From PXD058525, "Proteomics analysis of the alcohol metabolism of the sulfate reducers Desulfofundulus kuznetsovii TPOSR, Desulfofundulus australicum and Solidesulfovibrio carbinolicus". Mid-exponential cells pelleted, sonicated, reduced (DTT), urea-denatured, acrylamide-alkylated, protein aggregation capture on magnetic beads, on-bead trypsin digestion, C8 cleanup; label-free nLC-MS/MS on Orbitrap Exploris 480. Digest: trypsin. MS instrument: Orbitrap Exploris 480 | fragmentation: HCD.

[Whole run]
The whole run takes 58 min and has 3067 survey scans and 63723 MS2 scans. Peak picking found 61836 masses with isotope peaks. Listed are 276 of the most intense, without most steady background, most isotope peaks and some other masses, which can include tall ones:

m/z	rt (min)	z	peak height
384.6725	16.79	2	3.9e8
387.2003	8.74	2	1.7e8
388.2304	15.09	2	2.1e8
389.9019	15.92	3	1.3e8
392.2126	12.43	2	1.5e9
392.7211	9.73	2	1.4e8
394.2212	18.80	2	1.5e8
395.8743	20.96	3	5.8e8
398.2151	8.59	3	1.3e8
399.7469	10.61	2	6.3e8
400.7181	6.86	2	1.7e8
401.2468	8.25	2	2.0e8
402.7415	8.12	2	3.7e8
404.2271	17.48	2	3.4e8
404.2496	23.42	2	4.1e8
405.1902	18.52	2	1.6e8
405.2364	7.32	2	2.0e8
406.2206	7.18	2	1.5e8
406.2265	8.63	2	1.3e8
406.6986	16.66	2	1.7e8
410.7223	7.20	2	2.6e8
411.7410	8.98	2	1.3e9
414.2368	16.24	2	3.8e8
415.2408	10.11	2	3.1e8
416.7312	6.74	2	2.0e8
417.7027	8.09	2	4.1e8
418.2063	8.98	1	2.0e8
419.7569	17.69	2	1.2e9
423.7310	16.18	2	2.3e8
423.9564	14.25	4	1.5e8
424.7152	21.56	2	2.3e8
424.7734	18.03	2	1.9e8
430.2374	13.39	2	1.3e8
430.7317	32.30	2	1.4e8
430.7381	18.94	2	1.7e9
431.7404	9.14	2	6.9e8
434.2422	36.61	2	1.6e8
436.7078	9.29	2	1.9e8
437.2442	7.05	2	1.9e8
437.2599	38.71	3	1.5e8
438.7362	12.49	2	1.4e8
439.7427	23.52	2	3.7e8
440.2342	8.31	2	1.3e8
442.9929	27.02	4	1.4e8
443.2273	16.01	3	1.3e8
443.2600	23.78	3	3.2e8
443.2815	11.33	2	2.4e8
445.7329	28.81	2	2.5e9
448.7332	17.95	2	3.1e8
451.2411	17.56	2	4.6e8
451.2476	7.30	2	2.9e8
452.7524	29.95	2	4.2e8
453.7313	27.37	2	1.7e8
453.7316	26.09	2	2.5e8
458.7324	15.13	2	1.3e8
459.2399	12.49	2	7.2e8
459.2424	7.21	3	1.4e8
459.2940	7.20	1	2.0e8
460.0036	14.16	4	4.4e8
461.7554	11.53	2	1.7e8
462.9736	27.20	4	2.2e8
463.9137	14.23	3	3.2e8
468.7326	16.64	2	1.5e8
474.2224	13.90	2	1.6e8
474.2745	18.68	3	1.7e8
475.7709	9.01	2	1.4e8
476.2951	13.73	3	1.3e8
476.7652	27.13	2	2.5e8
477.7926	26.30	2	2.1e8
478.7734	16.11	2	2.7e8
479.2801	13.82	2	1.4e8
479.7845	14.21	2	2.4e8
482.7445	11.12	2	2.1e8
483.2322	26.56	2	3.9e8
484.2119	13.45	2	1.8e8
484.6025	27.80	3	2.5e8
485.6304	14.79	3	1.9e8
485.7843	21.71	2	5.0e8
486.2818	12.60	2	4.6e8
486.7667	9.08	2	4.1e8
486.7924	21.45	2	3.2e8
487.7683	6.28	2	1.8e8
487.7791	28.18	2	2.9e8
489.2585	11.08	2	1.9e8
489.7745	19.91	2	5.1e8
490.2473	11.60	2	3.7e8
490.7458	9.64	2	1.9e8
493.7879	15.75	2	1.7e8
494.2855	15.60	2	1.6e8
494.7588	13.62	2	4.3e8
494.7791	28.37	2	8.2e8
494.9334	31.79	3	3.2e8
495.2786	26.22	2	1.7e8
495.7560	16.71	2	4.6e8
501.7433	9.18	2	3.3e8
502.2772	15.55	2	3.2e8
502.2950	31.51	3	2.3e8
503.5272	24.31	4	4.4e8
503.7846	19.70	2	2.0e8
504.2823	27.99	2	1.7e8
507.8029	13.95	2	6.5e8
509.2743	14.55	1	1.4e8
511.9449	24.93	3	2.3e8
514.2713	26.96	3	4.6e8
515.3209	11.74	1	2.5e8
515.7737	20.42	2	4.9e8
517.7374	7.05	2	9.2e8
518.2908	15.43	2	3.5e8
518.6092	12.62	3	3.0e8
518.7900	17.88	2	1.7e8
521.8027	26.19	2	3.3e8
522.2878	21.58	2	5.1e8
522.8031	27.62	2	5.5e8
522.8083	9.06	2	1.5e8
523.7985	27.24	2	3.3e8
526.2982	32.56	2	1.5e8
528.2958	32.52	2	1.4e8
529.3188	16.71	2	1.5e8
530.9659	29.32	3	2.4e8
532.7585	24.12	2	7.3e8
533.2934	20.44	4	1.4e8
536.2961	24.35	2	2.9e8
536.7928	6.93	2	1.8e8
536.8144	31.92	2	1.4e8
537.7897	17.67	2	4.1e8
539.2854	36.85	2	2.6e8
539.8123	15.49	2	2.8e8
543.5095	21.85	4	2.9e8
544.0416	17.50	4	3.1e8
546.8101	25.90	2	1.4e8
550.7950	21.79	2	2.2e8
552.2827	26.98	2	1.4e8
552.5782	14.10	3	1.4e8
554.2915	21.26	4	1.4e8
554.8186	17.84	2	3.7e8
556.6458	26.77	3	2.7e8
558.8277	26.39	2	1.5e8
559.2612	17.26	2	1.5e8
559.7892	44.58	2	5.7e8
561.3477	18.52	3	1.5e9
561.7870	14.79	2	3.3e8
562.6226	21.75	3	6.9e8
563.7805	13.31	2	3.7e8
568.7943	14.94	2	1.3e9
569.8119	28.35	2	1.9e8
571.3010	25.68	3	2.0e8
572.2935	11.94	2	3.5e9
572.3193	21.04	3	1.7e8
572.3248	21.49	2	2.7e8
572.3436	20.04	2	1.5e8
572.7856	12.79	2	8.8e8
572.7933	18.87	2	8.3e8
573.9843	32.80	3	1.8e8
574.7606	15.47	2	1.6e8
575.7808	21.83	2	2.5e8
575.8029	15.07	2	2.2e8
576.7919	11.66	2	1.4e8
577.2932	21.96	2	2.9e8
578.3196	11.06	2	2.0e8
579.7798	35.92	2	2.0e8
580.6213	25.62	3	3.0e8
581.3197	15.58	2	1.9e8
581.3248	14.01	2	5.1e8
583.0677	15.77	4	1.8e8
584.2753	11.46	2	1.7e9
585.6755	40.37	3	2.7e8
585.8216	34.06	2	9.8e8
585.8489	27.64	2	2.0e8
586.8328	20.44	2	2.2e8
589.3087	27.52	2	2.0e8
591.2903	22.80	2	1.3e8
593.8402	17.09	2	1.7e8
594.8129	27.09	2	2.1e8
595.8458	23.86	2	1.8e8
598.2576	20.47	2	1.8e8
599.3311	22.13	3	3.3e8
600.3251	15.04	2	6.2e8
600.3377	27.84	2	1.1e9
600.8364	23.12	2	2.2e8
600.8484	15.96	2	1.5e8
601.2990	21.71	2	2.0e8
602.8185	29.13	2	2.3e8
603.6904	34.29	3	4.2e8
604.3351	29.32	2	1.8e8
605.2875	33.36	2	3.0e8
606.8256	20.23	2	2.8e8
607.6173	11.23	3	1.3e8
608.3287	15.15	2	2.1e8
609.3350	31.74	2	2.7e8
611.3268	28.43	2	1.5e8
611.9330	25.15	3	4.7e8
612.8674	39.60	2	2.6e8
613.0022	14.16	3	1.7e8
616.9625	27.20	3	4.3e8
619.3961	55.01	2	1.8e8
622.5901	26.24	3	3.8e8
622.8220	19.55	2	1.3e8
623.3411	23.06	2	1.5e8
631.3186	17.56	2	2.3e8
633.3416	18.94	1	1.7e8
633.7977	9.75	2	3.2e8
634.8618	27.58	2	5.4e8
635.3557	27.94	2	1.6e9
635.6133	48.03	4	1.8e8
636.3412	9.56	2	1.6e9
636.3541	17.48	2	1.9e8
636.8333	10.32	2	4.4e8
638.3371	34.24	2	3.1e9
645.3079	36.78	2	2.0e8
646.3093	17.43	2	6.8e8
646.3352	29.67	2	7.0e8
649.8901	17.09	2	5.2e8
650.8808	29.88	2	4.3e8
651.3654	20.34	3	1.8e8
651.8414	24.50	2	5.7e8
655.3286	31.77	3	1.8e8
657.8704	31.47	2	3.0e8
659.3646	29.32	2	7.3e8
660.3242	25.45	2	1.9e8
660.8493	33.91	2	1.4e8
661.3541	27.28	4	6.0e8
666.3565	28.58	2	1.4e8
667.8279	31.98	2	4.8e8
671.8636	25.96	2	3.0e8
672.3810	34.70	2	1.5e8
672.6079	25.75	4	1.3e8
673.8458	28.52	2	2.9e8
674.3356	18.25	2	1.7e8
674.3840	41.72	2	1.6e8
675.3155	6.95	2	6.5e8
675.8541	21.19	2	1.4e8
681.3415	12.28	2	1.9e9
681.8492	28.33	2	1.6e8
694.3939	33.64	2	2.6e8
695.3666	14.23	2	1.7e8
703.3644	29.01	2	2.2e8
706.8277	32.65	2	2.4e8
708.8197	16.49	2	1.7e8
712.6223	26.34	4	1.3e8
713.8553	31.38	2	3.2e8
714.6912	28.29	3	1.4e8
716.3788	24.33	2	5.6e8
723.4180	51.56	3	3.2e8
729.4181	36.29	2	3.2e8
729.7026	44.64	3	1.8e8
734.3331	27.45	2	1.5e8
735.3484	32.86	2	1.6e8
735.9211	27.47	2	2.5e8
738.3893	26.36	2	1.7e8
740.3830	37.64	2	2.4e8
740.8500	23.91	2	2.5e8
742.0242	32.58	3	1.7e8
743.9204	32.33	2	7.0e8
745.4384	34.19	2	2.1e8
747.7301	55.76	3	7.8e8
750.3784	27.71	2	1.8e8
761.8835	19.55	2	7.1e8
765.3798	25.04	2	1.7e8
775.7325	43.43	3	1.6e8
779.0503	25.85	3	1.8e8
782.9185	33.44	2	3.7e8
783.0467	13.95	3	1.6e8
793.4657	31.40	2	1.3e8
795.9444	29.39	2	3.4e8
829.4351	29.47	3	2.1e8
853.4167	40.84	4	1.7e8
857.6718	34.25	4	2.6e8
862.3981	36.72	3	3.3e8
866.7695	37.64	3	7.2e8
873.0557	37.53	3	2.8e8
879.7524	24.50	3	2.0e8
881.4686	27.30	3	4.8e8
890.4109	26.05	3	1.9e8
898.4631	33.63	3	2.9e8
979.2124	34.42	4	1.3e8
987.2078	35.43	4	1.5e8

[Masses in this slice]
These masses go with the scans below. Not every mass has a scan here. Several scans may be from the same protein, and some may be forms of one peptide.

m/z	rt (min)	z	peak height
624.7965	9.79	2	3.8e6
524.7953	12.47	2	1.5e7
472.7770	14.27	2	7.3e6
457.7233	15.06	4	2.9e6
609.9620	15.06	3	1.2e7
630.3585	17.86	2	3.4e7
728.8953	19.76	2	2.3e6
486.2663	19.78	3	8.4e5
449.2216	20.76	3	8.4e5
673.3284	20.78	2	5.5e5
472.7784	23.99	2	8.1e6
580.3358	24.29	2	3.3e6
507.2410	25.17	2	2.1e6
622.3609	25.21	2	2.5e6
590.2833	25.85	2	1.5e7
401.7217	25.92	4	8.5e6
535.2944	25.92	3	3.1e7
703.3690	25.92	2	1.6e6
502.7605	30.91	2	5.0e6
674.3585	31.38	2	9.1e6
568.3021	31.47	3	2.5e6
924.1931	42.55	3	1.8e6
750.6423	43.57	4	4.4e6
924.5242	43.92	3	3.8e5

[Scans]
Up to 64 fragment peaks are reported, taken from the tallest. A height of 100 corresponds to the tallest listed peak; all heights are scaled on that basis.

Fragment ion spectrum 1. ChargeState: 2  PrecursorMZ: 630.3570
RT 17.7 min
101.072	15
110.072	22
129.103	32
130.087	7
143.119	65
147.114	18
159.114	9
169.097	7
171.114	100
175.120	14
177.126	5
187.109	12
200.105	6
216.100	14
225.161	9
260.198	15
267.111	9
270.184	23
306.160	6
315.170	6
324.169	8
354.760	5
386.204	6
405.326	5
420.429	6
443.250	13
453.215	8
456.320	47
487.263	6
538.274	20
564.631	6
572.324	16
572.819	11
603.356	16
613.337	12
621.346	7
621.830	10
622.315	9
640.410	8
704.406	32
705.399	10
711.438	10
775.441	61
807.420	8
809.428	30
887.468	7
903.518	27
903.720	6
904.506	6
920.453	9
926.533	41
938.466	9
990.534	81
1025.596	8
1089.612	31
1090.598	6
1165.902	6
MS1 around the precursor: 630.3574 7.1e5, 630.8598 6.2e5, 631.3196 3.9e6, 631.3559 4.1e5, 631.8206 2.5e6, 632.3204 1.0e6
Assigned peaks: 147.114 is y1 +K; 260.198 is y2 +L; 456.320 is y4 +PV; 603.356 is y5 +M(+15.99); 704.406 is y6 +T; 775.441 is y7 +A; 990.534 is y9 +SQ; 1089.612 is y10 +V; 171.114 is b2 +AV; 270.184 is b3 +V; 129.103 is y1-H2O; 130.087 is y1-NH3; 640.410 is y6-CH4SO; 443.250 is y8-H2O^2; 926.533 is y9-CH4SO; 487.263 is y9-NH3^2; 143.119 is a2; 621.346 is parent-H2O^2; 200.105 is int. QA; 216.100 is int. SQ; 315.170 is int. VSQ; 386.204 is int. VSQA; 101.072 is immonium Q
Top candidate: AVVSQATM(+15.99)PVLK
Est. probability: 99%
Alternative assignments: none in contention
Protein: Gamma-glutamyl phosphate reductase (proA, A0A4P6HM51, Solidesulfovibrio carbinolicus)
Looks chimeric with: SVHEPMYTGLK [z=2] - 187.109 is b2; 324.169 is b3; 453.215 is b4; 809.428 is y7; 938.466 is y8

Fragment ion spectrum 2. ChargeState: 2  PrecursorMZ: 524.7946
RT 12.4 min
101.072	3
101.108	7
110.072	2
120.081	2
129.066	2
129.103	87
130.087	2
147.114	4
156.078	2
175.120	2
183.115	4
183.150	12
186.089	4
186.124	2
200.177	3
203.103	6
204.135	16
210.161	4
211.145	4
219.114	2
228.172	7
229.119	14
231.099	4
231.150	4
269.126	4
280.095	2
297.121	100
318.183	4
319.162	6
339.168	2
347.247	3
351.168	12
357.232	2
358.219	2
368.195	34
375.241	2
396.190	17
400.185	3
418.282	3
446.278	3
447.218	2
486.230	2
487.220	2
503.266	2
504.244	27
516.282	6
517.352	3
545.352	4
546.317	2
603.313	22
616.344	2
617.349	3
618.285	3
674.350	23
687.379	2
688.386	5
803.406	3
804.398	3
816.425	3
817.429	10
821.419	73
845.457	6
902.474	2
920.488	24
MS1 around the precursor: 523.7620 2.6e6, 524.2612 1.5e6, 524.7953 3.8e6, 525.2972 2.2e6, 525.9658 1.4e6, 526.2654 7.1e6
Assigned peaks: 147.114 is y1 +K; 204.135 is y2 +G; 319.162 is y3 +D; 447.218 is y4 +Q; 504.244 is y5 +G; 603.313 is y6 +V; 674.350 is y7 +A; 821.419 is y8 +F; 920.488 is y9 +V; 228.172 is b2 +KV; 375.241 is b3 +F; 446.278 is b4 +A; 545.352 is b5 +V; 845.457 is b8 +GQD; 902.474 is b9 +G; 129.103 is y1-H2O; 130.087 is y1-NH3; 186.124 is y2-H2O; 486.230 is y5-H2O; 487.220 is y5-NH3; 803.406 is y8-H2O; 804.398 is y8-NH3; 210.161 is b2-H2O; 211.145 is b2-NH3; 357.232 is b3-H2O; 101.108 is a1; 200.177 is a2; 347.247 is a3; 418.282 is a4; 517.352 is a5; 516.282 is parent-NH3^2; 186.089 is int. GQ; 219.114 is int. FA; 318.183 is int. VFA; 400.185 is int. VGQD; 101.072 is immonium Q; 120.081 is immonium F
Top candidate: KVFAVGQDGK
Est. probability: 99%
Alternative assignments: none in contention
Protein: Ferredoxin (C3Y92_08650, A0A4P6HMS7, Solidesulfovibrio carbinolicus)

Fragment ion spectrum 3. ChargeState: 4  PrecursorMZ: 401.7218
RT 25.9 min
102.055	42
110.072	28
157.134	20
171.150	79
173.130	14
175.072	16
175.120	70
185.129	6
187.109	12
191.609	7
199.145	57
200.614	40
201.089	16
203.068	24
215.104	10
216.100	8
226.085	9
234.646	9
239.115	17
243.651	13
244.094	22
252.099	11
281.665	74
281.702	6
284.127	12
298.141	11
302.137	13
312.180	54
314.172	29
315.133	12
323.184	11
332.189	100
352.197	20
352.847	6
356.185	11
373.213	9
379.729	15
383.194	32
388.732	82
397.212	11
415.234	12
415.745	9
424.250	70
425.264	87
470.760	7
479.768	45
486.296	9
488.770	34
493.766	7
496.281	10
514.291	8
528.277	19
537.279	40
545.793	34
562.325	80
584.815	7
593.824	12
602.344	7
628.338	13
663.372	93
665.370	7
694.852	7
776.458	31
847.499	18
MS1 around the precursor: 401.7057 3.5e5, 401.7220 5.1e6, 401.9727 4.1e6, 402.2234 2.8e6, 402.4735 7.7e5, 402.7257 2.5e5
Assigned peaks: 175.120 is y1 +R; 312.180 is y2 +H; 425.264 is y3 +I; 562.325 is y4 +H; 281.665 is y4^2; 663.372 is y5 +T; 332.189 is y5^2; 776.458 is y6 +L; 388.732 is y6^2; 847.499 is y7 +A; 424.250 is y7^2; 488.770 is y8^2 +E; 545.793 is y9^2 +N; 199.145 is b2 +VV; 314.172 is b3 +D; 514.291 is b5 +SL; 628.338 is b6 +N; 323.184 is y5-H2O^2; 379.729 is y6-H2O^2; 479.768 is y8-H2O^2; 537.279 is y9-NH3^2; 593.824 is y10-NH3^2; 694.852 is y12-NH3^2; 383.194 is b4-H2O; 496.281 is b5-H2O; 171.150 is a2; 486.296 is a5; 157.134 is int. AL-CO; 175.072 is int. DS-CO; 185.129 is int. AL; 187.109 is int. VD-CO; 201.089 is int. EA; 203.068 is int. DS; 215.104 is int. VD; 216.100 is int. NE-CO; 226.085 is int. NE-H2O; 239.115 is int. TH; 244.094 is int. NE; 284.127 is int. VDS-H2O; 302.137 is int. VDS; 315.133 is int. NEA; 352.197 is int. LTH; 102.055 is immonium E; 110.072 is immonium H
Top candidate: VVDSLNEALTHIHR
Est. probability: 99%
Alternative assignments: none in contention
Protein: Gamma-glutamyl phosphate reductase (proA, A0A4P6HM51, Solidesulfovibrio carbinolicus)

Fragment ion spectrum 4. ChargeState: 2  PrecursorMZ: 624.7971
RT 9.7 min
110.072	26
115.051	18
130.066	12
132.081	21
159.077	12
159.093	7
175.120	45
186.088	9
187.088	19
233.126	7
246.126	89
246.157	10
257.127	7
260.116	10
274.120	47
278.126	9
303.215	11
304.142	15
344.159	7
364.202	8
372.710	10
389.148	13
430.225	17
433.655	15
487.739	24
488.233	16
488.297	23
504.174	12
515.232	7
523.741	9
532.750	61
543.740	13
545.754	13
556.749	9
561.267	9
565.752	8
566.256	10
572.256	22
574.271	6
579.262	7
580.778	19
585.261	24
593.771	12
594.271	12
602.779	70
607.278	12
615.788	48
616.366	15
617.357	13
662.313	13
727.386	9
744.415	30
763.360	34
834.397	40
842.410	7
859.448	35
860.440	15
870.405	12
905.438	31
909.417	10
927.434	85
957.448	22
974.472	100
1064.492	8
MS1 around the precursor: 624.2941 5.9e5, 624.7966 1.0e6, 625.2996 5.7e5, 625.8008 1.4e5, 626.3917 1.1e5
Assigned peaks: nothing assigned
Top candidate: unidentified

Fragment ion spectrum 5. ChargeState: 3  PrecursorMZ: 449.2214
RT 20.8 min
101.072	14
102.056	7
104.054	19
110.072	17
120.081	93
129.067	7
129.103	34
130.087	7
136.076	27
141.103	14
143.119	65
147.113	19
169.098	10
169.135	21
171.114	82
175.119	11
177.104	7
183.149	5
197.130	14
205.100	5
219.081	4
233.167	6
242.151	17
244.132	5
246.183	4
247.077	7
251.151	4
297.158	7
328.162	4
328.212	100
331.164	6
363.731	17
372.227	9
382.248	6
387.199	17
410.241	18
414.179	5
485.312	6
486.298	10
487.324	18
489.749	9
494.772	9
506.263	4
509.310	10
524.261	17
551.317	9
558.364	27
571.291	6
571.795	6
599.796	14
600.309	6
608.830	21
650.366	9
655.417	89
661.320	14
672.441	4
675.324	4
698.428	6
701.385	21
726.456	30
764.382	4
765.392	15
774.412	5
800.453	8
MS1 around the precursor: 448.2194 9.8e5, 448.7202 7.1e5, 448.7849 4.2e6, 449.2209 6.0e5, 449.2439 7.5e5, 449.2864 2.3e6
Assigned peaks: 175.119 is y1 +R; 387.199 is y3 +PD; 524.261 is y4 +H; 661.320 is y5 +H; 331.164 is y5^2; 774.412 is y6 +I; 489.749 is y8^2 +GF; 571.291 is y9^2 +Y; 599.796 is y10^2 +G; 205.100 is b2 +FG; 177.104 is a2; 110.072 is immonium H; 120.081 is immonium F; 136.076 is immonium Y; 571.795 is y9^2+i
Top candidate: FGYGFIHHPDR
Est. probability: 99%
Alternative assignments: none in contention
Protein: Formate dehydrogenase (NADP) alpha subunit (SAMN02745218_01096, A0A1M4XH19, Desulfofundulus australicus)
Looks chimeric with: GLAPAGALVK [z=2] - 147.113 is y1; 171.114 is b2; 242.151 is b3; 246.183 is y2; 410.241 is b5; 487.324 is y5; 558.364 is y6; 655.417 is y7; 726.456 is y8

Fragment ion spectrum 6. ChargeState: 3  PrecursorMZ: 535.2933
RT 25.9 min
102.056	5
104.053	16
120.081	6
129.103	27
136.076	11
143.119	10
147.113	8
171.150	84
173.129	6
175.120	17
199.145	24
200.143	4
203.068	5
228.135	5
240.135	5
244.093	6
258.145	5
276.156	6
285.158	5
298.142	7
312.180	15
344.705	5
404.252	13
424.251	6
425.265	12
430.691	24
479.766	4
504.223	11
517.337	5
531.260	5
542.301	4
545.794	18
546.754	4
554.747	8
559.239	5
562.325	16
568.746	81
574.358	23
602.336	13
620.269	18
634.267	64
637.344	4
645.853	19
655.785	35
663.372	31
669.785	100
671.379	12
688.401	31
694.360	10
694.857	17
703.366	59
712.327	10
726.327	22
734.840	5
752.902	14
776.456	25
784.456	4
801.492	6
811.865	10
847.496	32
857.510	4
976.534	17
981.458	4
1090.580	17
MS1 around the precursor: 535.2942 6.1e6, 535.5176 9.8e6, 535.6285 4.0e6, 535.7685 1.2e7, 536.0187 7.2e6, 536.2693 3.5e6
The same neutral mass as scan 3, in a different charge state and at about the same time. The peaks in common include that scan's y2, y3, y4, y5, y6, y7, y7^2 and y9^2.
Assigned peaks: 175.120 is y1 +R; 312.180 is y2 +H; 425.265 is y3 +I; 562.325 is y4 +H; 663.372 is y5 +T; 776.456 is y6 +L; 847.496 is y7 +A; 424.251 is y7^2; 976.534 is y8 +E; 1090.580 is y9 +N; 545.794 is y9^2; 602.336 is y10^2 +L; 645.853 is y11^2 +S; 703.366 is y12^2 +D; 752.902 is y13^2 +V; 199.145 is b2 +VV; 479.766 is y8-H2O^2; 637.344 is y11-NH3^2; 694.360 is y12-H2O^2; 694.857 is y12-NH3^2; 171.150 is a2; 203.068 is int. DS; 228.135 is int. LN; 244.093 is int. NE; 102.056 is immonium E
Top candidate: VVDSLNEALTHIHR
Est. probability: 99%
Alternative assignments: none in contention
Protein: Gamma-glutamyl phosphate reductase (proA, A0A4P6HM51, Solidesulfovibrio carbinolicus)

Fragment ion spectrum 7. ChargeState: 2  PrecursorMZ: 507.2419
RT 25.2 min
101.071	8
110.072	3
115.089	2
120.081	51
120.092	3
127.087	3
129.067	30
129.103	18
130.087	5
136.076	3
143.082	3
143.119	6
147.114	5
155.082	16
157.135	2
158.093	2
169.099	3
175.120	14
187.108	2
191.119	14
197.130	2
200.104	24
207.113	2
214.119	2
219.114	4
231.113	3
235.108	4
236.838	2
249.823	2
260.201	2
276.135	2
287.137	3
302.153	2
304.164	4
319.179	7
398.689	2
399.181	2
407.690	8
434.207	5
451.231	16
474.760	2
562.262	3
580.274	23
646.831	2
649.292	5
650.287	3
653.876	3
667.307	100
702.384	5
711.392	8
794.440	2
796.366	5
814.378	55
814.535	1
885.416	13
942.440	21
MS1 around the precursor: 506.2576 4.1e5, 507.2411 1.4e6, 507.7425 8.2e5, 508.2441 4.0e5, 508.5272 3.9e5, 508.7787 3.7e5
Assigned peaks: 175.120 is y1 +R; 304.164 is y2 +E; 451.231 is y3 +F; 580.274 is y4 +E; 667.307 is y5 +S; 814.378 is y6 +F; 407.690 is y6^2; 885.416 is y7 +A; 942.440 is y8 +G; 129.067 is b2 +AG; 200.104 is b3 +A; 434.207 is b5 +FS; 158.093 is y1-NH3; 287.137 is y2-NH3; 562.262 is y4-H2O; 649.292 is y5-H2O; 650.287 is y5-NH3; 796.366 is y6-H2O; 398.689 is y6-H2O^2; 399.181 is y6-NH3^2; 101.071 is a2; 191.119 is int. AF-CO; 207.113 is int. FS-CO; 219.114 is int. AF; 235.108 is int. FS; 276.135 is int. GAF; 120.081 is immonium F
Top candidate: AGAFSEFER
Est. probability: 99%
Alternative assignments: none in contention
Protein: Glutamate synthase domain-containing protein 2 (SAMN02745218_02263, A0A1M5BPT1, Desulfofundulus australicus)

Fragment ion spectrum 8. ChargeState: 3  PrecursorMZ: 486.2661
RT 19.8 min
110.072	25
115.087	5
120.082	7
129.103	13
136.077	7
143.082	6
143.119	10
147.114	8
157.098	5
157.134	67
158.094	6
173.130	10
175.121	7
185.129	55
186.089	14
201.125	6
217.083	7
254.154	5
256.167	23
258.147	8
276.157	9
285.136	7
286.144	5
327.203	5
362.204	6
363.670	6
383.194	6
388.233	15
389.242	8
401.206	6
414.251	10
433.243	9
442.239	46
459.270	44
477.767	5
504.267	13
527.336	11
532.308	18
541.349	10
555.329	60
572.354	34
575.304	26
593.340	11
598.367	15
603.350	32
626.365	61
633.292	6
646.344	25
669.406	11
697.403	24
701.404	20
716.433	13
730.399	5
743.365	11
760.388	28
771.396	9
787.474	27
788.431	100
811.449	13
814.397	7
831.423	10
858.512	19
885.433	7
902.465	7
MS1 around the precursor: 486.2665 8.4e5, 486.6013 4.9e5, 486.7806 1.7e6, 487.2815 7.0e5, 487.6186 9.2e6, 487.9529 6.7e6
Assigned peaks: 147.114 is y1 +K; 276.157 is y2 +E; 389.242 is y3 +L; 504.267 is y4 +D; 575.304 is y5 +A; 646.344 is y6 +A; 760.388 is y7 +N; 831.423 is y8 +A; 902.465 is y9 +A; 442.239 is b4; 555.329 is b5 +L; 626.365 is b6 +A; 697.403 is b7 +A; 811.449 is b8 +N; 129.103 is y1-H2O; 258.147 is y2-H2O; 743.365 is y7-NH3; 814.397 is y8-NH3; 885.433 is y9-NH3; 414.251 is a4; 527.336 is a5; 598.367 is a6; 669.406 is a7
Top candidate: REGVLAANAADLEK
Est. probability: 99%
Alternative assignments: none in contention
Protein: Gamma-glutamyl phosphate reductase (proA, A0A4P6HM51, Solidesulfovibrio carbinolicus)
Looks chimeric with: IAALAVAASGK [z=2] - 185.129 is b2; 256.167 is b3; 362.204 is y4; 433.243 is y5; 532.308 is y6; 603.350 is y7; 716.433 is y8; 787.474 is y9; 858.512 is y10

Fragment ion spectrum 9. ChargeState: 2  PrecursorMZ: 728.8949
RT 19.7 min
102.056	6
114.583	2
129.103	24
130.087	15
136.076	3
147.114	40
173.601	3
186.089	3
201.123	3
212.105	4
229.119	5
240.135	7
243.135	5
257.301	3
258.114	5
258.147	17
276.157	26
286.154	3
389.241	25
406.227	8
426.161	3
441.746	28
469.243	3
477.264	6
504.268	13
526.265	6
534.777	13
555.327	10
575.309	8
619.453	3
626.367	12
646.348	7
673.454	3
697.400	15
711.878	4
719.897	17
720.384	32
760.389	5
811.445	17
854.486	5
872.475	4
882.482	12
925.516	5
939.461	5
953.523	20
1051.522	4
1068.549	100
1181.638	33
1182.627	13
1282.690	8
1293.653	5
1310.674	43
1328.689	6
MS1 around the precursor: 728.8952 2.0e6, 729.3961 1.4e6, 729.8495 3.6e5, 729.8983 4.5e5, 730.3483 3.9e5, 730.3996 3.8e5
The same neutral mass as scan 8, at another charge and at about the same time. The peaks in common include that scan's b8, y1, y2, y3, y4, y5, y6 and y7.
Assigned peaks: 147.114 is y1 +K; 276.157 is y2 +E; 389.241 is y3 +L; 504.268 is y4 +D; 575.309 is y5 +A; 646.348 is y6 +A; 760.389 is y7 +N; 286.154 is b2 +RE; 555.327 is b5 +GVL; 626.367 is b6 +A; 697.400 is b7 +A; 811.445 is b8 +N; 406.227 is b8^2; 882.482 is b9 +A; 441.746 is b9^2; 953.523 is b10 +A; 477.264 is b10^2; 1068.549 is b11 +D; 534.777 is b11^2; 1181.638 is b12 +L; 1310.674 is b13 +E; 129.103 is y1-H2O; 130.087 is y1-NH3; 258.147 is y2-H2O; 1051.522 is b11-NH3; 526.265 is b11-NH3^2; 1293.653 is b13-NH3; 854.486 is a9; 1282.690 is a13; 719.897 is parent-H2O^2; 720.384 is parent-NH3^2; 186.089 is int. AN; 201.123 is int. DL-CO; 229.119 is int. DL; 243.135 is int. LE; 102.056 is immonium E
Top candidate: REGVLAANAADLEK
Est. probability: 99%
Alternative assignments: none in contention
Protein: Gamma-glutamyl phosphate reductase (proA, A0A4P6HM51, Solidesulfovibrio carbinolicus)

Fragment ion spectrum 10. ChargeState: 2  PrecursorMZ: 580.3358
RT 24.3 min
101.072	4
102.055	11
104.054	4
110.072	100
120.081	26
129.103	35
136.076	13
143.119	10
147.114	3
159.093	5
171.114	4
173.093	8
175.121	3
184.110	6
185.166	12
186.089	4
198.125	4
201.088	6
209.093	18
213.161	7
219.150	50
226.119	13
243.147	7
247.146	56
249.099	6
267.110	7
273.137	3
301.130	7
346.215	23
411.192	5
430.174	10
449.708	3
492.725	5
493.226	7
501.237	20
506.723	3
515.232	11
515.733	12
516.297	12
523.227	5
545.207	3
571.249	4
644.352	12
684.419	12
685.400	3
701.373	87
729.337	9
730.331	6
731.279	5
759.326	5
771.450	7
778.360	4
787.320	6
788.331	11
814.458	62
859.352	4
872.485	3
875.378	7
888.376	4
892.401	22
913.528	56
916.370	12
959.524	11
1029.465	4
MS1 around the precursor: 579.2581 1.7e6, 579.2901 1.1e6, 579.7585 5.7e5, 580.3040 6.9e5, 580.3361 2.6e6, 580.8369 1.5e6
Assigned peaks: 516.297 is y5; 644.352 is y6 +Q; 701.373 is y7 +G; 814.458 is y8 +L; 913.528 is y9 +V; 247.146 is b2 +FV; 346.215 is b3 +V; 219.150 is a2; 143.119 is int. LG-CO; 171.114 is int. LG; 185.166 is int. VL-CO; 186.089 is int. GQ; 213.161 is int. VL; 101.072 is immonium Q; 120.081 is immonium F
Top candidate: FVVLGQGQVRG
Est. probability: 99%
Alternative assignments: none in contention
Protein: Gamma-glutamyl phosphate reductase (proA, A0A4P6HM51, Solidesulfovibrio carbinolicus)

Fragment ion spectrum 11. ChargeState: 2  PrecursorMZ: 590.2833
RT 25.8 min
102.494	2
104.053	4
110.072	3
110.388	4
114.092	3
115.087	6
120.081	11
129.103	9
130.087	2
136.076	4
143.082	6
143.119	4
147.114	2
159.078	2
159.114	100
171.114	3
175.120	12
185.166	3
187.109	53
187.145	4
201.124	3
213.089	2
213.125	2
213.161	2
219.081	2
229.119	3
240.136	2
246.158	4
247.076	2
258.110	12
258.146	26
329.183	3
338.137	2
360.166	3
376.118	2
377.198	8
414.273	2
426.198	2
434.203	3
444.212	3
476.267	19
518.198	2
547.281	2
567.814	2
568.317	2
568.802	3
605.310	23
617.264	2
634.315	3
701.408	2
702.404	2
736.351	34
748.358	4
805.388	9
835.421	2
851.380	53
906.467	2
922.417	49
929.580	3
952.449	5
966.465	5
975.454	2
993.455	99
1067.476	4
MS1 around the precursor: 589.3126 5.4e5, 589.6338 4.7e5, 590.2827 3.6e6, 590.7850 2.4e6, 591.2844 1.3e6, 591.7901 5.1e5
Assigned peaks: 175.120 is y1 +R; 246.158 is y2 +A; 377.198 is y3 +M; 476.267 is y4 +V; 605.310 is y5 +E; 736.351 is y6 +M; 851.380 is y7 +D; 426.198 is y7^2; 922.417 is y8 +A; 993.455 is y9 +A; 187.109 is b2 +SV; 258.146 is b3 +A; 329.183 is b4 +A; 444.212 is b5 +D; 240.136 is b3-H2O; 159.114 is a2; 115.087 is int. AA-CO; 143.082 is int. AA; 143.119 is int. VA-CO; 171.114 is int. VA; 201.124 is int. EV-CO; 219.081 is int. DM-CO; 229.119 is int. EV; 247.076 is int. DM; 258.110 is int. AAD; 376.118 is int. DME; 104.053 is immonium M
Top candidate: SVAADMEVMAR
Est. probability: 99%
Alternative assignments: none in contention
Protein: Gamma-glutamyl phosphate reductase (proA, A0A4P6HM51, Solidesulfovibrio carbinolicus)

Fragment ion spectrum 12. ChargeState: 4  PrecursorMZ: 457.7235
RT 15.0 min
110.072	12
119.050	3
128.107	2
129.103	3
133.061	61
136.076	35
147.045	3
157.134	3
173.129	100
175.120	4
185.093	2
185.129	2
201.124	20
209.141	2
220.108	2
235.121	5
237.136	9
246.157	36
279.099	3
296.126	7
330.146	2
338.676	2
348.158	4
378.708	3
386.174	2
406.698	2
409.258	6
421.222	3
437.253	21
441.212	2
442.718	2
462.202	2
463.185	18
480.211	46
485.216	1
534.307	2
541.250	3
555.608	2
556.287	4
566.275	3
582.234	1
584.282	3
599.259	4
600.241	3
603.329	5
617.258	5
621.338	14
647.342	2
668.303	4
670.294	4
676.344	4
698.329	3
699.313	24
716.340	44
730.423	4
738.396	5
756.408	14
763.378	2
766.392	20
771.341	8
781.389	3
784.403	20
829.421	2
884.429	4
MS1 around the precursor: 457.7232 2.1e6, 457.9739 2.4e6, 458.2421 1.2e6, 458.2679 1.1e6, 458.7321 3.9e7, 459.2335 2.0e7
Assigned peaks: 175.120 is y1 +R; 541.250 is y4 +NHD; 670.294 is y5 +E; 771.341 is y6 +T; 386.174 is y6^2; 884.429 is y7 +L; 442.718 is y7^2; 555.608 is y15^3; 110.072 is immonium H; 136.076 is immonium Y
Top candidate: YGSGHTEVILTENHDR
Est. probability: 90%
Alternative assignments: none in contention
Protein: Gamma-glutamyl phosphate reductase (proA, A0A4P6HM51, Solidesulfovibrio carbinolicus)

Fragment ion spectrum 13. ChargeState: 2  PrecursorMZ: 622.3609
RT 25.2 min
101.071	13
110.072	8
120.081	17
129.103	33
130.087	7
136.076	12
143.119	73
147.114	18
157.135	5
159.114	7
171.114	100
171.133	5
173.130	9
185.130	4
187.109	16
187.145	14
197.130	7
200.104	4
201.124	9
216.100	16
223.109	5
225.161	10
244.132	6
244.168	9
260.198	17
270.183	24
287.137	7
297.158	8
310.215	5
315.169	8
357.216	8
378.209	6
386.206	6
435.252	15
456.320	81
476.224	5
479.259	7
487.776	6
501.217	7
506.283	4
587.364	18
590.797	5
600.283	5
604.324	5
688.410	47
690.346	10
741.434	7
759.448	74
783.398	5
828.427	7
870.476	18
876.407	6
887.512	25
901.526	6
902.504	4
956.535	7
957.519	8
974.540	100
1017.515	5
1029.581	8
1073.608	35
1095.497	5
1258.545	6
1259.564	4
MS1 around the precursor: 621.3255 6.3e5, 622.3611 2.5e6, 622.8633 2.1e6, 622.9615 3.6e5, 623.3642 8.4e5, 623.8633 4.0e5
Compared with scan 1, this peptide measures about 15.99 Da lighter. Shared peaks include scan 1's b2, b3, y1, y2 and y4. Shifted by that mass: that scan's y5 to 587.364, y6 to 688.410, y7 to 759.448, y9 to 974.540, y10 to 1073.608.
Assigned peaks: 147.114 is y1 +K; 260.198 is y2 +L; 456.320 is y4 +PV; 587.364 is y5 +M; 688.410 is y6 +T; 759.448 is y7 +A; 887.512 is y8 +Q; 974.540 is y9 +S; 487.776 is y9^2; 1073.608 is y10 +V; 171.114 is b2 +AV; 270.183 is b3 +V; 357.216 is b4 +S; 129.103 is y1-H2O; 130.087 is y1-NH3; 741.434 is y7-H2O; 870.476 is y8-NH3; 435.252 is y8-H2O^2; 956.535 is y9-H2O; 957.519 is y9-NH3; 479.259 is y9-NH3^2; 143.119 is a2; 159.114 is int. VS-CO; 187.109 is int. VS; 197.130 is int. PV; 200.104 is int. QA; 216.100 is int. SQ; 287.137 is int. SQA; 297.158 is int. VSQ-H2O; 310.215 is int. PVL; 315.169 is int. VSQ; 386.206 is int. VSQA; 101.071 is immonium Q
Top candidate: AVVSQATMPVLK
Est. probability: 99%
Alternative assignments: none in contention
Protein: Gamma-glutamyl phosphate reductase (proA, A0A4P6HM51, Solidesulfovibrio carbinolicus)

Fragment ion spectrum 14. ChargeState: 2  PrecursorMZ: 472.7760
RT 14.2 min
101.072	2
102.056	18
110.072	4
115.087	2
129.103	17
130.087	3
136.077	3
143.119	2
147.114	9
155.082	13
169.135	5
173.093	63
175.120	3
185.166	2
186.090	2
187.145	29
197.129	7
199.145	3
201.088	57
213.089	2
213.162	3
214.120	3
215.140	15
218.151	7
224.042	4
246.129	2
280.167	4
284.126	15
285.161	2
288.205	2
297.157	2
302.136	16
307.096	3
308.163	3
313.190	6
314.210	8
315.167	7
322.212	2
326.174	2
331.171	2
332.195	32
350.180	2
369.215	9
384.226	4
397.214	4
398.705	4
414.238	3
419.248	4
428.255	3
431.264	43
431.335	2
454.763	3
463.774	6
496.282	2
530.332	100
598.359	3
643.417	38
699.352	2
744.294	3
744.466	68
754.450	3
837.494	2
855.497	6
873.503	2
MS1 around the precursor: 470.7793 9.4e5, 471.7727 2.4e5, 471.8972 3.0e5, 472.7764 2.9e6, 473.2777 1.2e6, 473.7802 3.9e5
Assigned peaks: 147.114 is y1 +K; 218.151 is y2 +A; 332.195 is y3 +N; 431.264 is y4 +V; 530.332 is y5 +V; 643.417 is y6 +I; 322.212 is y6^2; 744.466 is y7 +T; 873.503 is y8 +E; 201.088 is b2 +AE; 302.136 is b3 +T; 129.103 is y1-H2O; 130.087 is y1-NH3; 315.167 is y3-NH3; 414.238 is y4-NH3; 855.497 is y8-H2O; 428.255 is y8-H2O^2; 284.126 is b3-H2O; 397.214 is b4-H2O; 496.282 is b5-H2O; 173.093 is a2; 463.774 is parent-H2O^2; 185.166 is int. IV-CO; 186.090 is int. NA; 187.145 is int. TI-CO; 197.129 is int. TI-H2O; 199.145 is int. VV; 213.162 is int. IV; 214.120 is int. VN; 215.140 is int. TI; 313.190 is int. VVN; 314.210 is int. TIV; 384.226 is int. VVNA; 102.056 is immonium E
Top candidate: AETIVVNAK
Est. probability: 99%
Alternative assignments: none in contention
Protein: Gamma-glutamyl phosphate reductase (proA, A0A4P6HM51, Solidesulfovibrio carbinolicus)

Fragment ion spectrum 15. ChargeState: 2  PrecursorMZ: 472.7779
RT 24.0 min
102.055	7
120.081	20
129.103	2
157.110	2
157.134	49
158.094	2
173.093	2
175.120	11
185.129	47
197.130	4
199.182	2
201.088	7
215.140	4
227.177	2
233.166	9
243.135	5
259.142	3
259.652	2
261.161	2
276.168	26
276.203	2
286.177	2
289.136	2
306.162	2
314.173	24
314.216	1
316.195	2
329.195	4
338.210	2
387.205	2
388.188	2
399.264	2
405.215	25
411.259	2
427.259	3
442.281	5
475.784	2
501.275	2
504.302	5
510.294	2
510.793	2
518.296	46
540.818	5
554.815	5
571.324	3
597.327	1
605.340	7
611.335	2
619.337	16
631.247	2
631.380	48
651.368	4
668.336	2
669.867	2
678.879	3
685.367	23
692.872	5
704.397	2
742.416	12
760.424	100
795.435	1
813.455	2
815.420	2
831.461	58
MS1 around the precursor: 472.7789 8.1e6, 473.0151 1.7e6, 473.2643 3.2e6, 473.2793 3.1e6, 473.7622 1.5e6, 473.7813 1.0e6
Assigned peaks: 175.120 is y1 +R; 276.168 is y2 +T; 405.215 is y3 +E; 518.296 is y4 +L; 259.652 is y4^2; 631.380 is y5 +L; 316.195 is y5^2; 760.424 is y6 +E; 831.461 is y7 +A; 185.129 is b2 +LA; 314.173 is b3 +E; 427.259 is b4 +L; 157.110 is y1-H2O; 158.094 is y1-NH3; 259.142 is y2-NH3; 387.205 is y3-H2O; 388.188 is y3-NH3; 501.275 is y4-NH3; 742.416 is y6-H2O; 813.455 is y7-H2O; 651.368 is b6-H2O; 157.134 is a2; 286.177 is a3; 399.264 is a4; 173.093 is int. AE-CO; 199.182 is int. LL-CO; 201.088 is int. AE; 215.140 is int. EL-CO; 227.177 is int. LL; 243.135 is int. EL; 102.055 is immonium E
Top candidate: LAELLETR
Est. probability: 99%
Alternative assignments: none in contention
Protein: Gamma-glutamyl phosphate reductase (proA, A0A4P6HM51, Solidesulfovibrio carbinolicus)
Looks chimeric with: LFNEIGPR [z=2] - 261.161 is b2; 329.195 is y3; 442.281 is y4; 571.324 is y5; 685.367 is y6

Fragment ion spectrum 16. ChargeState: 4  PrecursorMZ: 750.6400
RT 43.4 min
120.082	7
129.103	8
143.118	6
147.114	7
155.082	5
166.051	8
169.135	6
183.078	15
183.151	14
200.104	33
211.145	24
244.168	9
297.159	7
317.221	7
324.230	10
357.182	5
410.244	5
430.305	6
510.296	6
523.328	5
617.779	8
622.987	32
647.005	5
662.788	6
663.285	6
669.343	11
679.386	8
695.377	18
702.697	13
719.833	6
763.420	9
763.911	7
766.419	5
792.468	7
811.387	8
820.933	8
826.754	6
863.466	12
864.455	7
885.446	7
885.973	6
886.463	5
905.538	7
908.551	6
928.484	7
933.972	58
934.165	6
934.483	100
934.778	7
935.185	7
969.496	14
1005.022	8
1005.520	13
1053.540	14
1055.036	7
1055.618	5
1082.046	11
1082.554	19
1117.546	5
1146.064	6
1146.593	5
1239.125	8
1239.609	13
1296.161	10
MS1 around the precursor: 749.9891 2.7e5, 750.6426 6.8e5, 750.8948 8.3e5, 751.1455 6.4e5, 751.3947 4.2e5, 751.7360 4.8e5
Assigned peaks: 147.114 is y1 +K; 317.221 is y3 +AV; 430.305 is y4 +L; 908.551 is y8; 1055.618 is y9 +F; 763.420 is y13^2; 820.933 is y14^2 +D; 885.446 is y15^2 +E; 933.972 is y16^2 +P; 622.987 is y16^3; 969.496 is y17^2 +A; 1005.022 is y18^2 +A; 1053.540 is y19^2 +P; 702.697 is y19^3; 1082.046 is y20^2 +G; 1117.546 is y21^2 +A; 1146.064 is y22^2 +G; 1239.125 is y24^2 +GE; 934.165 is y27^3 +PLL; 200.104 is b2 +AQ; 297.159 is b3 +P; 410.244 is b4 +L; 523.328 is b5 +L; 766.419 is b8 +GEG; 129.103 is y1-H2O; 183.078 is b2-NH3; 155.082 is int. GP; 183.151 is int. PL-CO; 211.145 is int. PL; 324.230 is int. PLL; 510.296 is int. PLLGE; 120.082 is immonium F; 1005.520 is y18^2+i; 1082.554 is y20^2+i
Top candidate: AQPLLGEGAGPAAPEDFGHEFHDLILAVK
Est. probability: 99%
Alternative assignments: none in contention
Protein: Gamma-glutamyl phosphate reductase (proA, A0A4P6HM51, Solidesulfovibrio carbinolicus)

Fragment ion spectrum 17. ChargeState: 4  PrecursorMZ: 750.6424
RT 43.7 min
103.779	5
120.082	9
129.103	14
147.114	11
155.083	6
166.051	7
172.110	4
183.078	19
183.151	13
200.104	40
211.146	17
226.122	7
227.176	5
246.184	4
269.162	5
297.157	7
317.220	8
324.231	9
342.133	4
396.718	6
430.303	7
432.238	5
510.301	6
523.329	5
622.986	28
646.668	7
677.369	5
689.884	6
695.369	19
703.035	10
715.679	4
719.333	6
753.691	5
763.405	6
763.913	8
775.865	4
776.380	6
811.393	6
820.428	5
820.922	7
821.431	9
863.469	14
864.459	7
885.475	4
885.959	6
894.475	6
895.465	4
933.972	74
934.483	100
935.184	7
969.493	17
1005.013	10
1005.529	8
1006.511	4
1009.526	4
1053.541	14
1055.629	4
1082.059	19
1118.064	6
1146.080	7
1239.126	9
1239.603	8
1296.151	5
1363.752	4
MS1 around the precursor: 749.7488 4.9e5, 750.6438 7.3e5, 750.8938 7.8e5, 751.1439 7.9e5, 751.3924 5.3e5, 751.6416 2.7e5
The same precursor as scan 16 and at about the same time. Shared peaks include scan 16's y16^2, y16^3, y17^2, y18^2, y19^2, y20^2, y22^2 and y24^2.
Assigned peaks: 147.114 is y1 +K; 246.184 is y2 +V; 317.220 is y3 +A; 430.303 is y4 +L; 1055.629 is y9; 689.884 is y12^2 +GHE; 763.405 is y13^2 +F; 820.922 is y14^2 +D; 933.972 is y16^2 +PE; 622.986 is y16^3; 969.493 is y17^2 +A; 646.668 is y17^3; 1005.013 is y18^2 +A; 1053.541 is y19^2 +P; 1082.059 is y20^2 +G; 1146.080 is y22^2 +GA; 1239.126 is y24^2 +GE; 200.104 is b2 +AQ; 297.157 is b3 +P; 523.329 is b5 +LL; 894.475 is b10; 129.103 is y1-H2O; 183.078 is b2-NH3; 820.428 is b9-NH3; 172.110 is a2; 269.162 is a3; 155.083 is int. GP; 183.151 is int. PL-CO; 211.146 is int. PL; 226.122 is int. QP; 227.176 is int. LL; 324.231 is int. PLL; 342.133 is int. PED; 120.082 is immonium F; 763.913 is y13^2+i
Top candidate: AQPLLGEGAGPAAPEDFGHEFHDLILAVK
Est. probability: 99%
Alternative assignments: none in contention
Protein: Gamma-glutamyl phosphate reductase (proA, A0A4P6HM51, Solidesulfovibrio carbinolicus)

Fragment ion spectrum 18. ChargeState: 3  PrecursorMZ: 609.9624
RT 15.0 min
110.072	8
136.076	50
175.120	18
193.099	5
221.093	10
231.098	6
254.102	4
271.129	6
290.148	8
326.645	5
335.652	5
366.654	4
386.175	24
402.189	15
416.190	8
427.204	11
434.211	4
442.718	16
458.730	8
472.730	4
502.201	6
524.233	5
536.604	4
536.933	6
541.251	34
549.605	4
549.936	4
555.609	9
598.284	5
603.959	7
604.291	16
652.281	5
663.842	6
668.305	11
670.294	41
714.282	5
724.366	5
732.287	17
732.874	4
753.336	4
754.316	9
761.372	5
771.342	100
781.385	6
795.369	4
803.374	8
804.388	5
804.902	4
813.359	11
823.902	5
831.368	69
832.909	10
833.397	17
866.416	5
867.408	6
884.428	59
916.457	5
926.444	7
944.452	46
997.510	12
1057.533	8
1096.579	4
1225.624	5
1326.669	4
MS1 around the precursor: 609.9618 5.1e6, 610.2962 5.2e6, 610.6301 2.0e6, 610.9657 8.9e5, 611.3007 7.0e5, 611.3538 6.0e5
Same neutral mass as scan 12, in a different charge state and at about the same time. Shared peaks include scan 12's y1, y4, y5, y6, y6^2, y7, y7^2 and y15^3.
Assigned peaks: 175.120 is y1 +R; 290.148 is y2 +D; 427.204 is y3 +H; 541.251 is y4 +N; 271.129 is y4^2; 670.294 is y5 +E; 335.652 is y5^2; 771.342 is y6 +T; 386.175 is y6^2; 884.428 is y7 +L; 442.718 is y7^2; 997.510 is y8 +I; 1096.579 is y9 +V; 1225.624 is y10 +E; 1326.669 is y11 +T; 663.842 is y11^2; 804.388 is y14^2 +SGH; 536.604 is y14^3; 832.909 is y15^2 +G; 555.609 is y15^3; 221.093 is b2 +YG; 502.201 is b5 +SGH; 366.654 is b7^2 +TE; 831.368 is b8 +V; 416.190 is b8^2; 944.452 is b9 +I; 472.730 is b9^2; 1057.533 is b10 +L; 652.281 is y5-H2O; 326.645 is y5-H2O^2; 753.336 is y6-H2O; 754.316 is y6-NH3; 866.416 is y7-H2O; 867.408 is y7-NH3; 823.902 is y15-H2O^2; 714.282 is b7-H2O; 813.359 is b8-H2O; 926.444 is b9-H2O; 193.099 is a2; 803.374 is a8; 916.457 is a9; 603.959 is parent-H2O^3; 604.291 is parent-NH3^3; 231.098 is int. TE; 110.072 is immonium H; 136.076 is immonium Y; 536.933 is y14^3+i
Top candidate: YGSGHTEVILTENHDR
Est. probability: 99%
Alternative assignments: none in contention
Protein: Gamma-glutamyl phosphate reductase (proA, A0A4P6HM51, Solidesulfovibrio carbinolicus)

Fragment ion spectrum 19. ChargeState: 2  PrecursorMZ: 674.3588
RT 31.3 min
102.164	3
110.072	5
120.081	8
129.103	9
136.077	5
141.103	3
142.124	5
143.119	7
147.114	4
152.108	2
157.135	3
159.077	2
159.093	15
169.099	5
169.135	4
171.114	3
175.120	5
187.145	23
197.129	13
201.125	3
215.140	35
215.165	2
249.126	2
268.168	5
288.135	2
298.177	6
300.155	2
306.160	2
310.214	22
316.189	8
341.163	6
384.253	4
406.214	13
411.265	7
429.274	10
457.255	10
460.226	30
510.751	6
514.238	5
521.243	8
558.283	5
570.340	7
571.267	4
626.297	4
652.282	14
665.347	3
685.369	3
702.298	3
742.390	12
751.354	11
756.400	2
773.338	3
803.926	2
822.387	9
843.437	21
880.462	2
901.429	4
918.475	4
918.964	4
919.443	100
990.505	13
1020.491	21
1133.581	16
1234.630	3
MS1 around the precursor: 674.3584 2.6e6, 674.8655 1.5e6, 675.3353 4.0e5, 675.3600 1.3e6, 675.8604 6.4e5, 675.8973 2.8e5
Assigned peaks: 147.114 is y1 +K; 406.214 is y4 +GMA; 521.243 is y5 +D; 652.282 is y6 +M; 751.354 is y7 +V; 822.387 is y8 +A; 919.443 is y9 +P; 460.226 is y9^2; 1020.491 is y10 +T; 510.751 is y10^2; 1133.581 is y11 +L; 1234.630 is y12 +T; 215.140 is b2 +LT; 429.274 is b4 +LT; 129.103 is y1-H2O; 201.125 is y2-NH3; 901.429 is y9-H2O; 558.283 is y11-H2O^2; 197.129 is b2-H2O; 310.214 is b3-H2O; 411.265 is b4-H2O; 187.145 is a2; 665.347 is parent-H2O^2; 141.103 is int. PA-CO; 143.119 is int. AV-CO; 169.099 is int. PA; 171.114 is int. AV; 268.168 is int. PAV; 298.177 is int. TLT-H2O; 316.189 is int. TLT; 514.238 is int. PAVMD
Top candidate: LTLTPAVMDGMAK
Est. probability: 99%
Alternative assignments: none in contention
Protein: Gamma-glutamyl phosphate reductase (proA, A0A4P6HM51, Solidesulfovibrio carbinolicus)
Looks chimeric with: ATWFTGDIPAGGR [z=2] - 175.120 is y1; 457.255 is y5; 570.340 is y6; 685.369 is y7; 742.390 is y8; 843.437 is y9; 990.505 is y10

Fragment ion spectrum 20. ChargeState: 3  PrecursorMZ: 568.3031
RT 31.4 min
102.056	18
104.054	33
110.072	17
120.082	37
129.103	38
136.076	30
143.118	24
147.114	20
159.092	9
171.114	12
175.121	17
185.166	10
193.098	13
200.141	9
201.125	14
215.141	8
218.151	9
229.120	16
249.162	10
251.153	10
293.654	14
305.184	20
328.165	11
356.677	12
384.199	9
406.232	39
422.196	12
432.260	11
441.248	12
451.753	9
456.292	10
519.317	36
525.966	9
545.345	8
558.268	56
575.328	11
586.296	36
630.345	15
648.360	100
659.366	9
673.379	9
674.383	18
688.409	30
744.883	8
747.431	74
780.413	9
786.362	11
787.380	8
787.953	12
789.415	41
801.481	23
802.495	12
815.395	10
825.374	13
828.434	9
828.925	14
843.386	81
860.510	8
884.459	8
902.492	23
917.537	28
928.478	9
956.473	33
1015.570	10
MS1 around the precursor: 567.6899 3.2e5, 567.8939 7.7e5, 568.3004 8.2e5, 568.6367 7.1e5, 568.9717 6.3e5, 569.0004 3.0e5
Assigned peaks: 147.114 is y1 +K; 218.151 is y2 +A; 305.184 is y3 +S; 406.232 is y4 +T; 519.317 is y5 +L; 648.360 is y6 +E; 747.431 is y7 +V; 860.510 is y8 +L; 917.537 is y9 +G; 251.153 is b2 +LH; 558.268 is b5 +SYG; 328.165 is b6^2 +P; 786.362 is b7 +M; 843.386 is b8 +G; 422.196 is b8^2; 956.473 is b9 +L; 129.103 is y1-H2O; 200.141 is y2-H2O; 201.125 is y2-NH3; 630.345 is y6-H2O; 825.374 is b8-H2O; 815.395 is a8; 928.478 is a9; 143.118 is int. GL-CO; 171.114 is int. GL; 215.141 is int. LT; 229.120 is int. VE; 102.056 is immonium E; 104.054 is immonium M; 110.072 is immonium H; 136.076 is immonium Y
Top candidate: LHSYGPMGLVELTSAK
Est. probability: 99%
Alternative assignments: none in contention
Protein: Gamma-glutamyl phosphate reductase (proA, A0A4P6HM51, Solidesulfovibrio carbinolicus)

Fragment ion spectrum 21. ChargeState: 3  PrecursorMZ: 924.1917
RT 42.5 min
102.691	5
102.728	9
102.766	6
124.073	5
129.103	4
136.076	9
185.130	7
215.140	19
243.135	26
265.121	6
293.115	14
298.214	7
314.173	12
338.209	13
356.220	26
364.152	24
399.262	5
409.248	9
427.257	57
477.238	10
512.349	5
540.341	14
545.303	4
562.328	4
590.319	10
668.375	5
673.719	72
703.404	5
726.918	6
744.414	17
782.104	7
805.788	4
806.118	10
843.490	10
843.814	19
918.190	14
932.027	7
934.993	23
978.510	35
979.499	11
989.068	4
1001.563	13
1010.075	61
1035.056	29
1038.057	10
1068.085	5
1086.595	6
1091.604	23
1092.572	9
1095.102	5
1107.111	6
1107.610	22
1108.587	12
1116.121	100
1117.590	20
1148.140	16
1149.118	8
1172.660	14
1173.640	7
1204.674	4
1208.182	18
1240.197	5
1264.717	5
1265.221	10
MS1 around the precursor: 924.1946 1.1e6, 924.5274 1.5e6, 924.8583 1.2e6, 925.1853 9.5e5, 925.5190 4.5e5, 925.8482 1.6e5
Assigned peaks: 726.918 is y13^2; 1010.075 is y19^2; 1116.121 is y21^2 +PD; 1172.660 is y22^2 +L; 1208.182 is y23^2 +A; 805.788 is y23^3; 1264.717 is y24^2 +I; 243.135 is b2 +EI; 356.220 is b3 +I; 427.257 is b4 +A; 540.341 is b5 +L; 1107.610 is b21^2; 1001.563 is y19-NH3^2; 1107.111 is y21-H2O^2; 338.209 is b3-H2O; 409.248 is b4-H2O; 215.140 is a2; 399.262 is a4; 512.349 is a5; 918.190 is parent-H2O^3; 185.130 is int. IA; 298.214 is int. IIA; 314.173 is int. AIE; 806.118 is y23^3+i; 1265.221 is y24^2+i
Top candidate: EIIALPDPVGAIESMRPRPNGLLVGR
Est. probability: 90%
Alternative assignments: none in contention
Protein: Gamma-glutamyl phosphate reductase (proA, A0A4P6HM51, Solidesulfovibrio carbinolicus)

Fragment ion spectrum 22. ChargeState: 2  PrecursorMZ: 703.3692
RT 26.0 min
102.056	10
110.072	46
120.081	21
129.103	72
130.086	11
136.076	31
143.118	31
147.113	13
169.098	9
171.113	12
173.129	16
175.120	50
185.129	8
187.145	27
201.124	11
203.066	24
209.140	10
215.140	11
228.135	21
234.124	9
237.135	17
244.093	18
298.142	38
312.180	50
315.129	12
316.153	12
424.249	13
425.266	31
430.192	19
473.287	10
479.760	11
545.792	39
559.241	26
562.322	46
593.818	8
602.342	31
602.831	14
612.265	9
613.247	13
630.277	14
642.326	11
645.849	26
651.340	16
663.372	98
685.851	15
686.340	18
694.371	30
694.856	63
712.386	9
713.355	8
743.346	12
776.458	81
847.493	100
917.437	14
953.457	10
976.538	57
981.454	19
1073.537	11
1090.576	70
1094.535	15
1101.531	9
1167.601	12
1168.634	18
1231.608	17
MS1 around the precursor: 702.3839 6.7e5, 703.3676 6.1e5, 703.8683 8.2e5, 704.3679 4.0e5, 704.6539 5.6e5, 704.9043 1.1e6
Compared with scan 6, this peptide measures about 198.13 Da lighter. The two peak together, so the shorter may have broken off the longer in the ion source. Shared peaks include that scan's y6, y7, y7^2, y8, y9, y9^2, y10^2 and y11^2.
Assigned peaks: 175.120 is y1 +R; 312.180 is y2 +H; 425.266 is y3 +I; 562.322 is y4 +H; 663.372 is y5 +T; 776.458 is y6 +L; 847.493 is y7 +A; 424.249 is y7^2; 976.538 is y8 +E; 1090.576 is y9 +N; 545.792 is y9^2; 602.342 is y10^2 +L; 645.849 is y11^2 +S; 203.066 is b2 +DS; 316.153 is b3 +L; 430.192 is b4 +N; 559.241 is b5 +E; 630.277 is b6 +A; 743.346 is b7 +L; 981.454 is b9 +TH; 1094.535 is b10 +I; 1231.608 is b11 +H; 479.760 is y8-H2O^2; 1073.537 is y9-NH3; 593.818 is y10-NH3^2; 298.142 is b3-H2O; 612.265 is b6-H2O; 613.247 is b6-NH3; 694.371 is parent-H2O^2; 694.856 is parent-NH3^2; 173.129 is int. SL-CO; 185.129 is int. AL; 187.145 is int. LT-CO; 201.124 is int. SL; 215.140 is int. LT; 228.135 is int. LN; 244.093 is int. NE; 315.129 is int. NEA; 102.056 is immonium E; 110.072 is immonium H
Top candidate: DSLNEALTHIHR
Est. probability: 99%
Alternative assignments: none in contention
Protein: Gamma-glutamyl phosphate reductase (proA, A0A4P6HM51, Solidesulfovibrio carbinolicus)

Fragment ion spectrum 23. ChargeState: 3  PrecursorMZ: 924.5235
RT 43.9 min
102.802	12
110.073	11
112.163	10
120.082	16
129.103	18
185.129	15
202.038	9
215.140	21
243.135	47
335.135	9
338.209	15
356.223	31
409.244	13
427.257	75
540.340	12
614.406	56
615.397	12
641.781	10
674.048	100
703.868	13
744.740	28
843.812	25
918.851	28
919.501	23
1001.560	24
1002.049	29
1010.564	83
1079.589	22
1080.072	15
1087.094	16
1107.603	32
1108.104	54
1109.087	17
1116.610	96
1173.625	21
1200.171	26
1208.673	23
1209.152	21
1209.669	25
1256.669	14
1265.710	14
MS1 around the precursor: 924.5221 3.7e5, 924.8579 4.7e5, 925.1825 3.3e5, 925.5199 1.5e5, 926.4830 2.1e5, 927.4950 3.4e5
Against scan 21, this peptide measures about 1.00 Da heavier. The peaks in common include scan 21's b2, b3, b4 and b5. Moved by the same mass, divided by the ion's charge: that scan's y19^2 to 1010.564, y21^2 to 1116.610, y23^2 to 1208.673.
Assigned peaks: 614.406 is y6; 1010.564 is y19^2; 1116.610 is y21^2 +PD; 1208.673 is y23^2 +AL; 843.812 is y24^3 +I; 243.135 is b2 +EI; 356.223 is b3 +I; 427.257 is b4 +A; 540.340 is b5 +L; 1079.589 is b20^2; 1001.560 is y19-H2O^2; 1002.049 is y19-NH3^2; 1107.603 is y21-H2O^2; 1108.104 is y21-NH3^2; 1200.171 is y23-NH3^2; 338.209 is b3-H2O; 409.244 is b4-H2O; 215.140 is a2; 918.851 is parent-NH3^3; 185.129 is int. IA
Top candidate: EIIALPDPVGAIESMRPRPN(+0.98)GLLVGR
Est. probability: 60%
Alternative assignments: none of these (confidence 40%)
Protein: Gamma-glutamyl phosphate reductase (proA, A0A4P6HM51, Solidesulfovibrio carbinolicus), if the peptide is right

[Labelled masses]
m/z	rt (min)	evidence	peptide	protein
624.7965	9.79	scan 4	unlabelled	-
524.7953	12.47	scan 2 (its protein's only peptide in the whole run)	KVFAVGQDGK	Ferredoxin (A0A4P6HMS7) (rests on one peptide)
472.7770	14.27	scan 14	AETIVVNAK	proA
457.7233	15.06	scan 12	YGSGHTEVILTENHDR	proA
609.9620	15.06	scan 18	YGSGHTEVILTENHDR	proA
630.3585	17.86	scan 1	AVVSQATM(+15.99)PVLK	proA
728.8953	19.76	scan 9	REGVLAANAADLEK	proA
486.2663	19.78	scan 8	REGVLAANAADLEK	proA
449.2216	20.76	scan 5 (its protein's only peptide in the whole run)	FGYGFIHHPDR	Formate dehydrogenase (NADP) alpha subunit (A0A1M4XH19) (rests on one peptide)
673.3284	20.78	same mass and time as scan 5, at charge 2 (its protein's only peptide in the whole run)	FGYGFIHHPDR	Formate dehydrogenase (NADP) alpha subunit (A0A1M4XH19) (rests on one peptide)
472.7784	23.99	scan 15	LAELLETR	proA
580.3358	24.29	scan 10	FVVLGQGQVRG	proA
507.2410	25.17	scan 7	AGAFSEFER	Glutamate synthase domain-containing protein 2 (A0A1M5BPT1)
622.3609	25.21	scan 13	AVVSQATMPVLK	proA
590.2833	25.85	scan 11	SVAADMEVMAR	proA
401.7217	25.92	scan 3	VVDSLNEALTHIHR	proA
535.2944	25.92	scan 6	VVDSLNEALTHIHR	proA
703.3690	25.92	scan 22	DSLNEALTHIHR	proA
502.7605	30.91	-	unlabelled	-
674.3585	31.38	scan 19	LTLTPAVMDGMAK	proA
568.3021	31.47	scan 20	LHSYGPMGLVELTSAK	proA
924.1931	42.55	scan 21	EIIALPDPVGAIESMRPRPNGLLVGR	proA
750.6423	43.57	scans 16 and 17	AQPLLGEGAGPAAPEDFGHEFHDLILAVK	proA
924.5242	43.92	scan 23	EIIALPDPVGAIESMRPRPN(+0.98)GLLVGR (uncertain)	proA, if the peptide is right

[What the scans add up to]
- Scans 1, 3, 6, 8, 9, 10, 11, 12, 13, 14, 15, 16, 17, 18, 19, 20, 21 and 22: 13 peptides of Gamma-glutamyl phosphate reductase (proA, A0A4P6HM51, Solidesulfovibrio carbinolicus). These scans cover residues 2-12, 36-57, 71-83, 87-112, 213-224, 243-251, 295-353 and 393-419 of its 419 residues. Scan 23 may belong here too.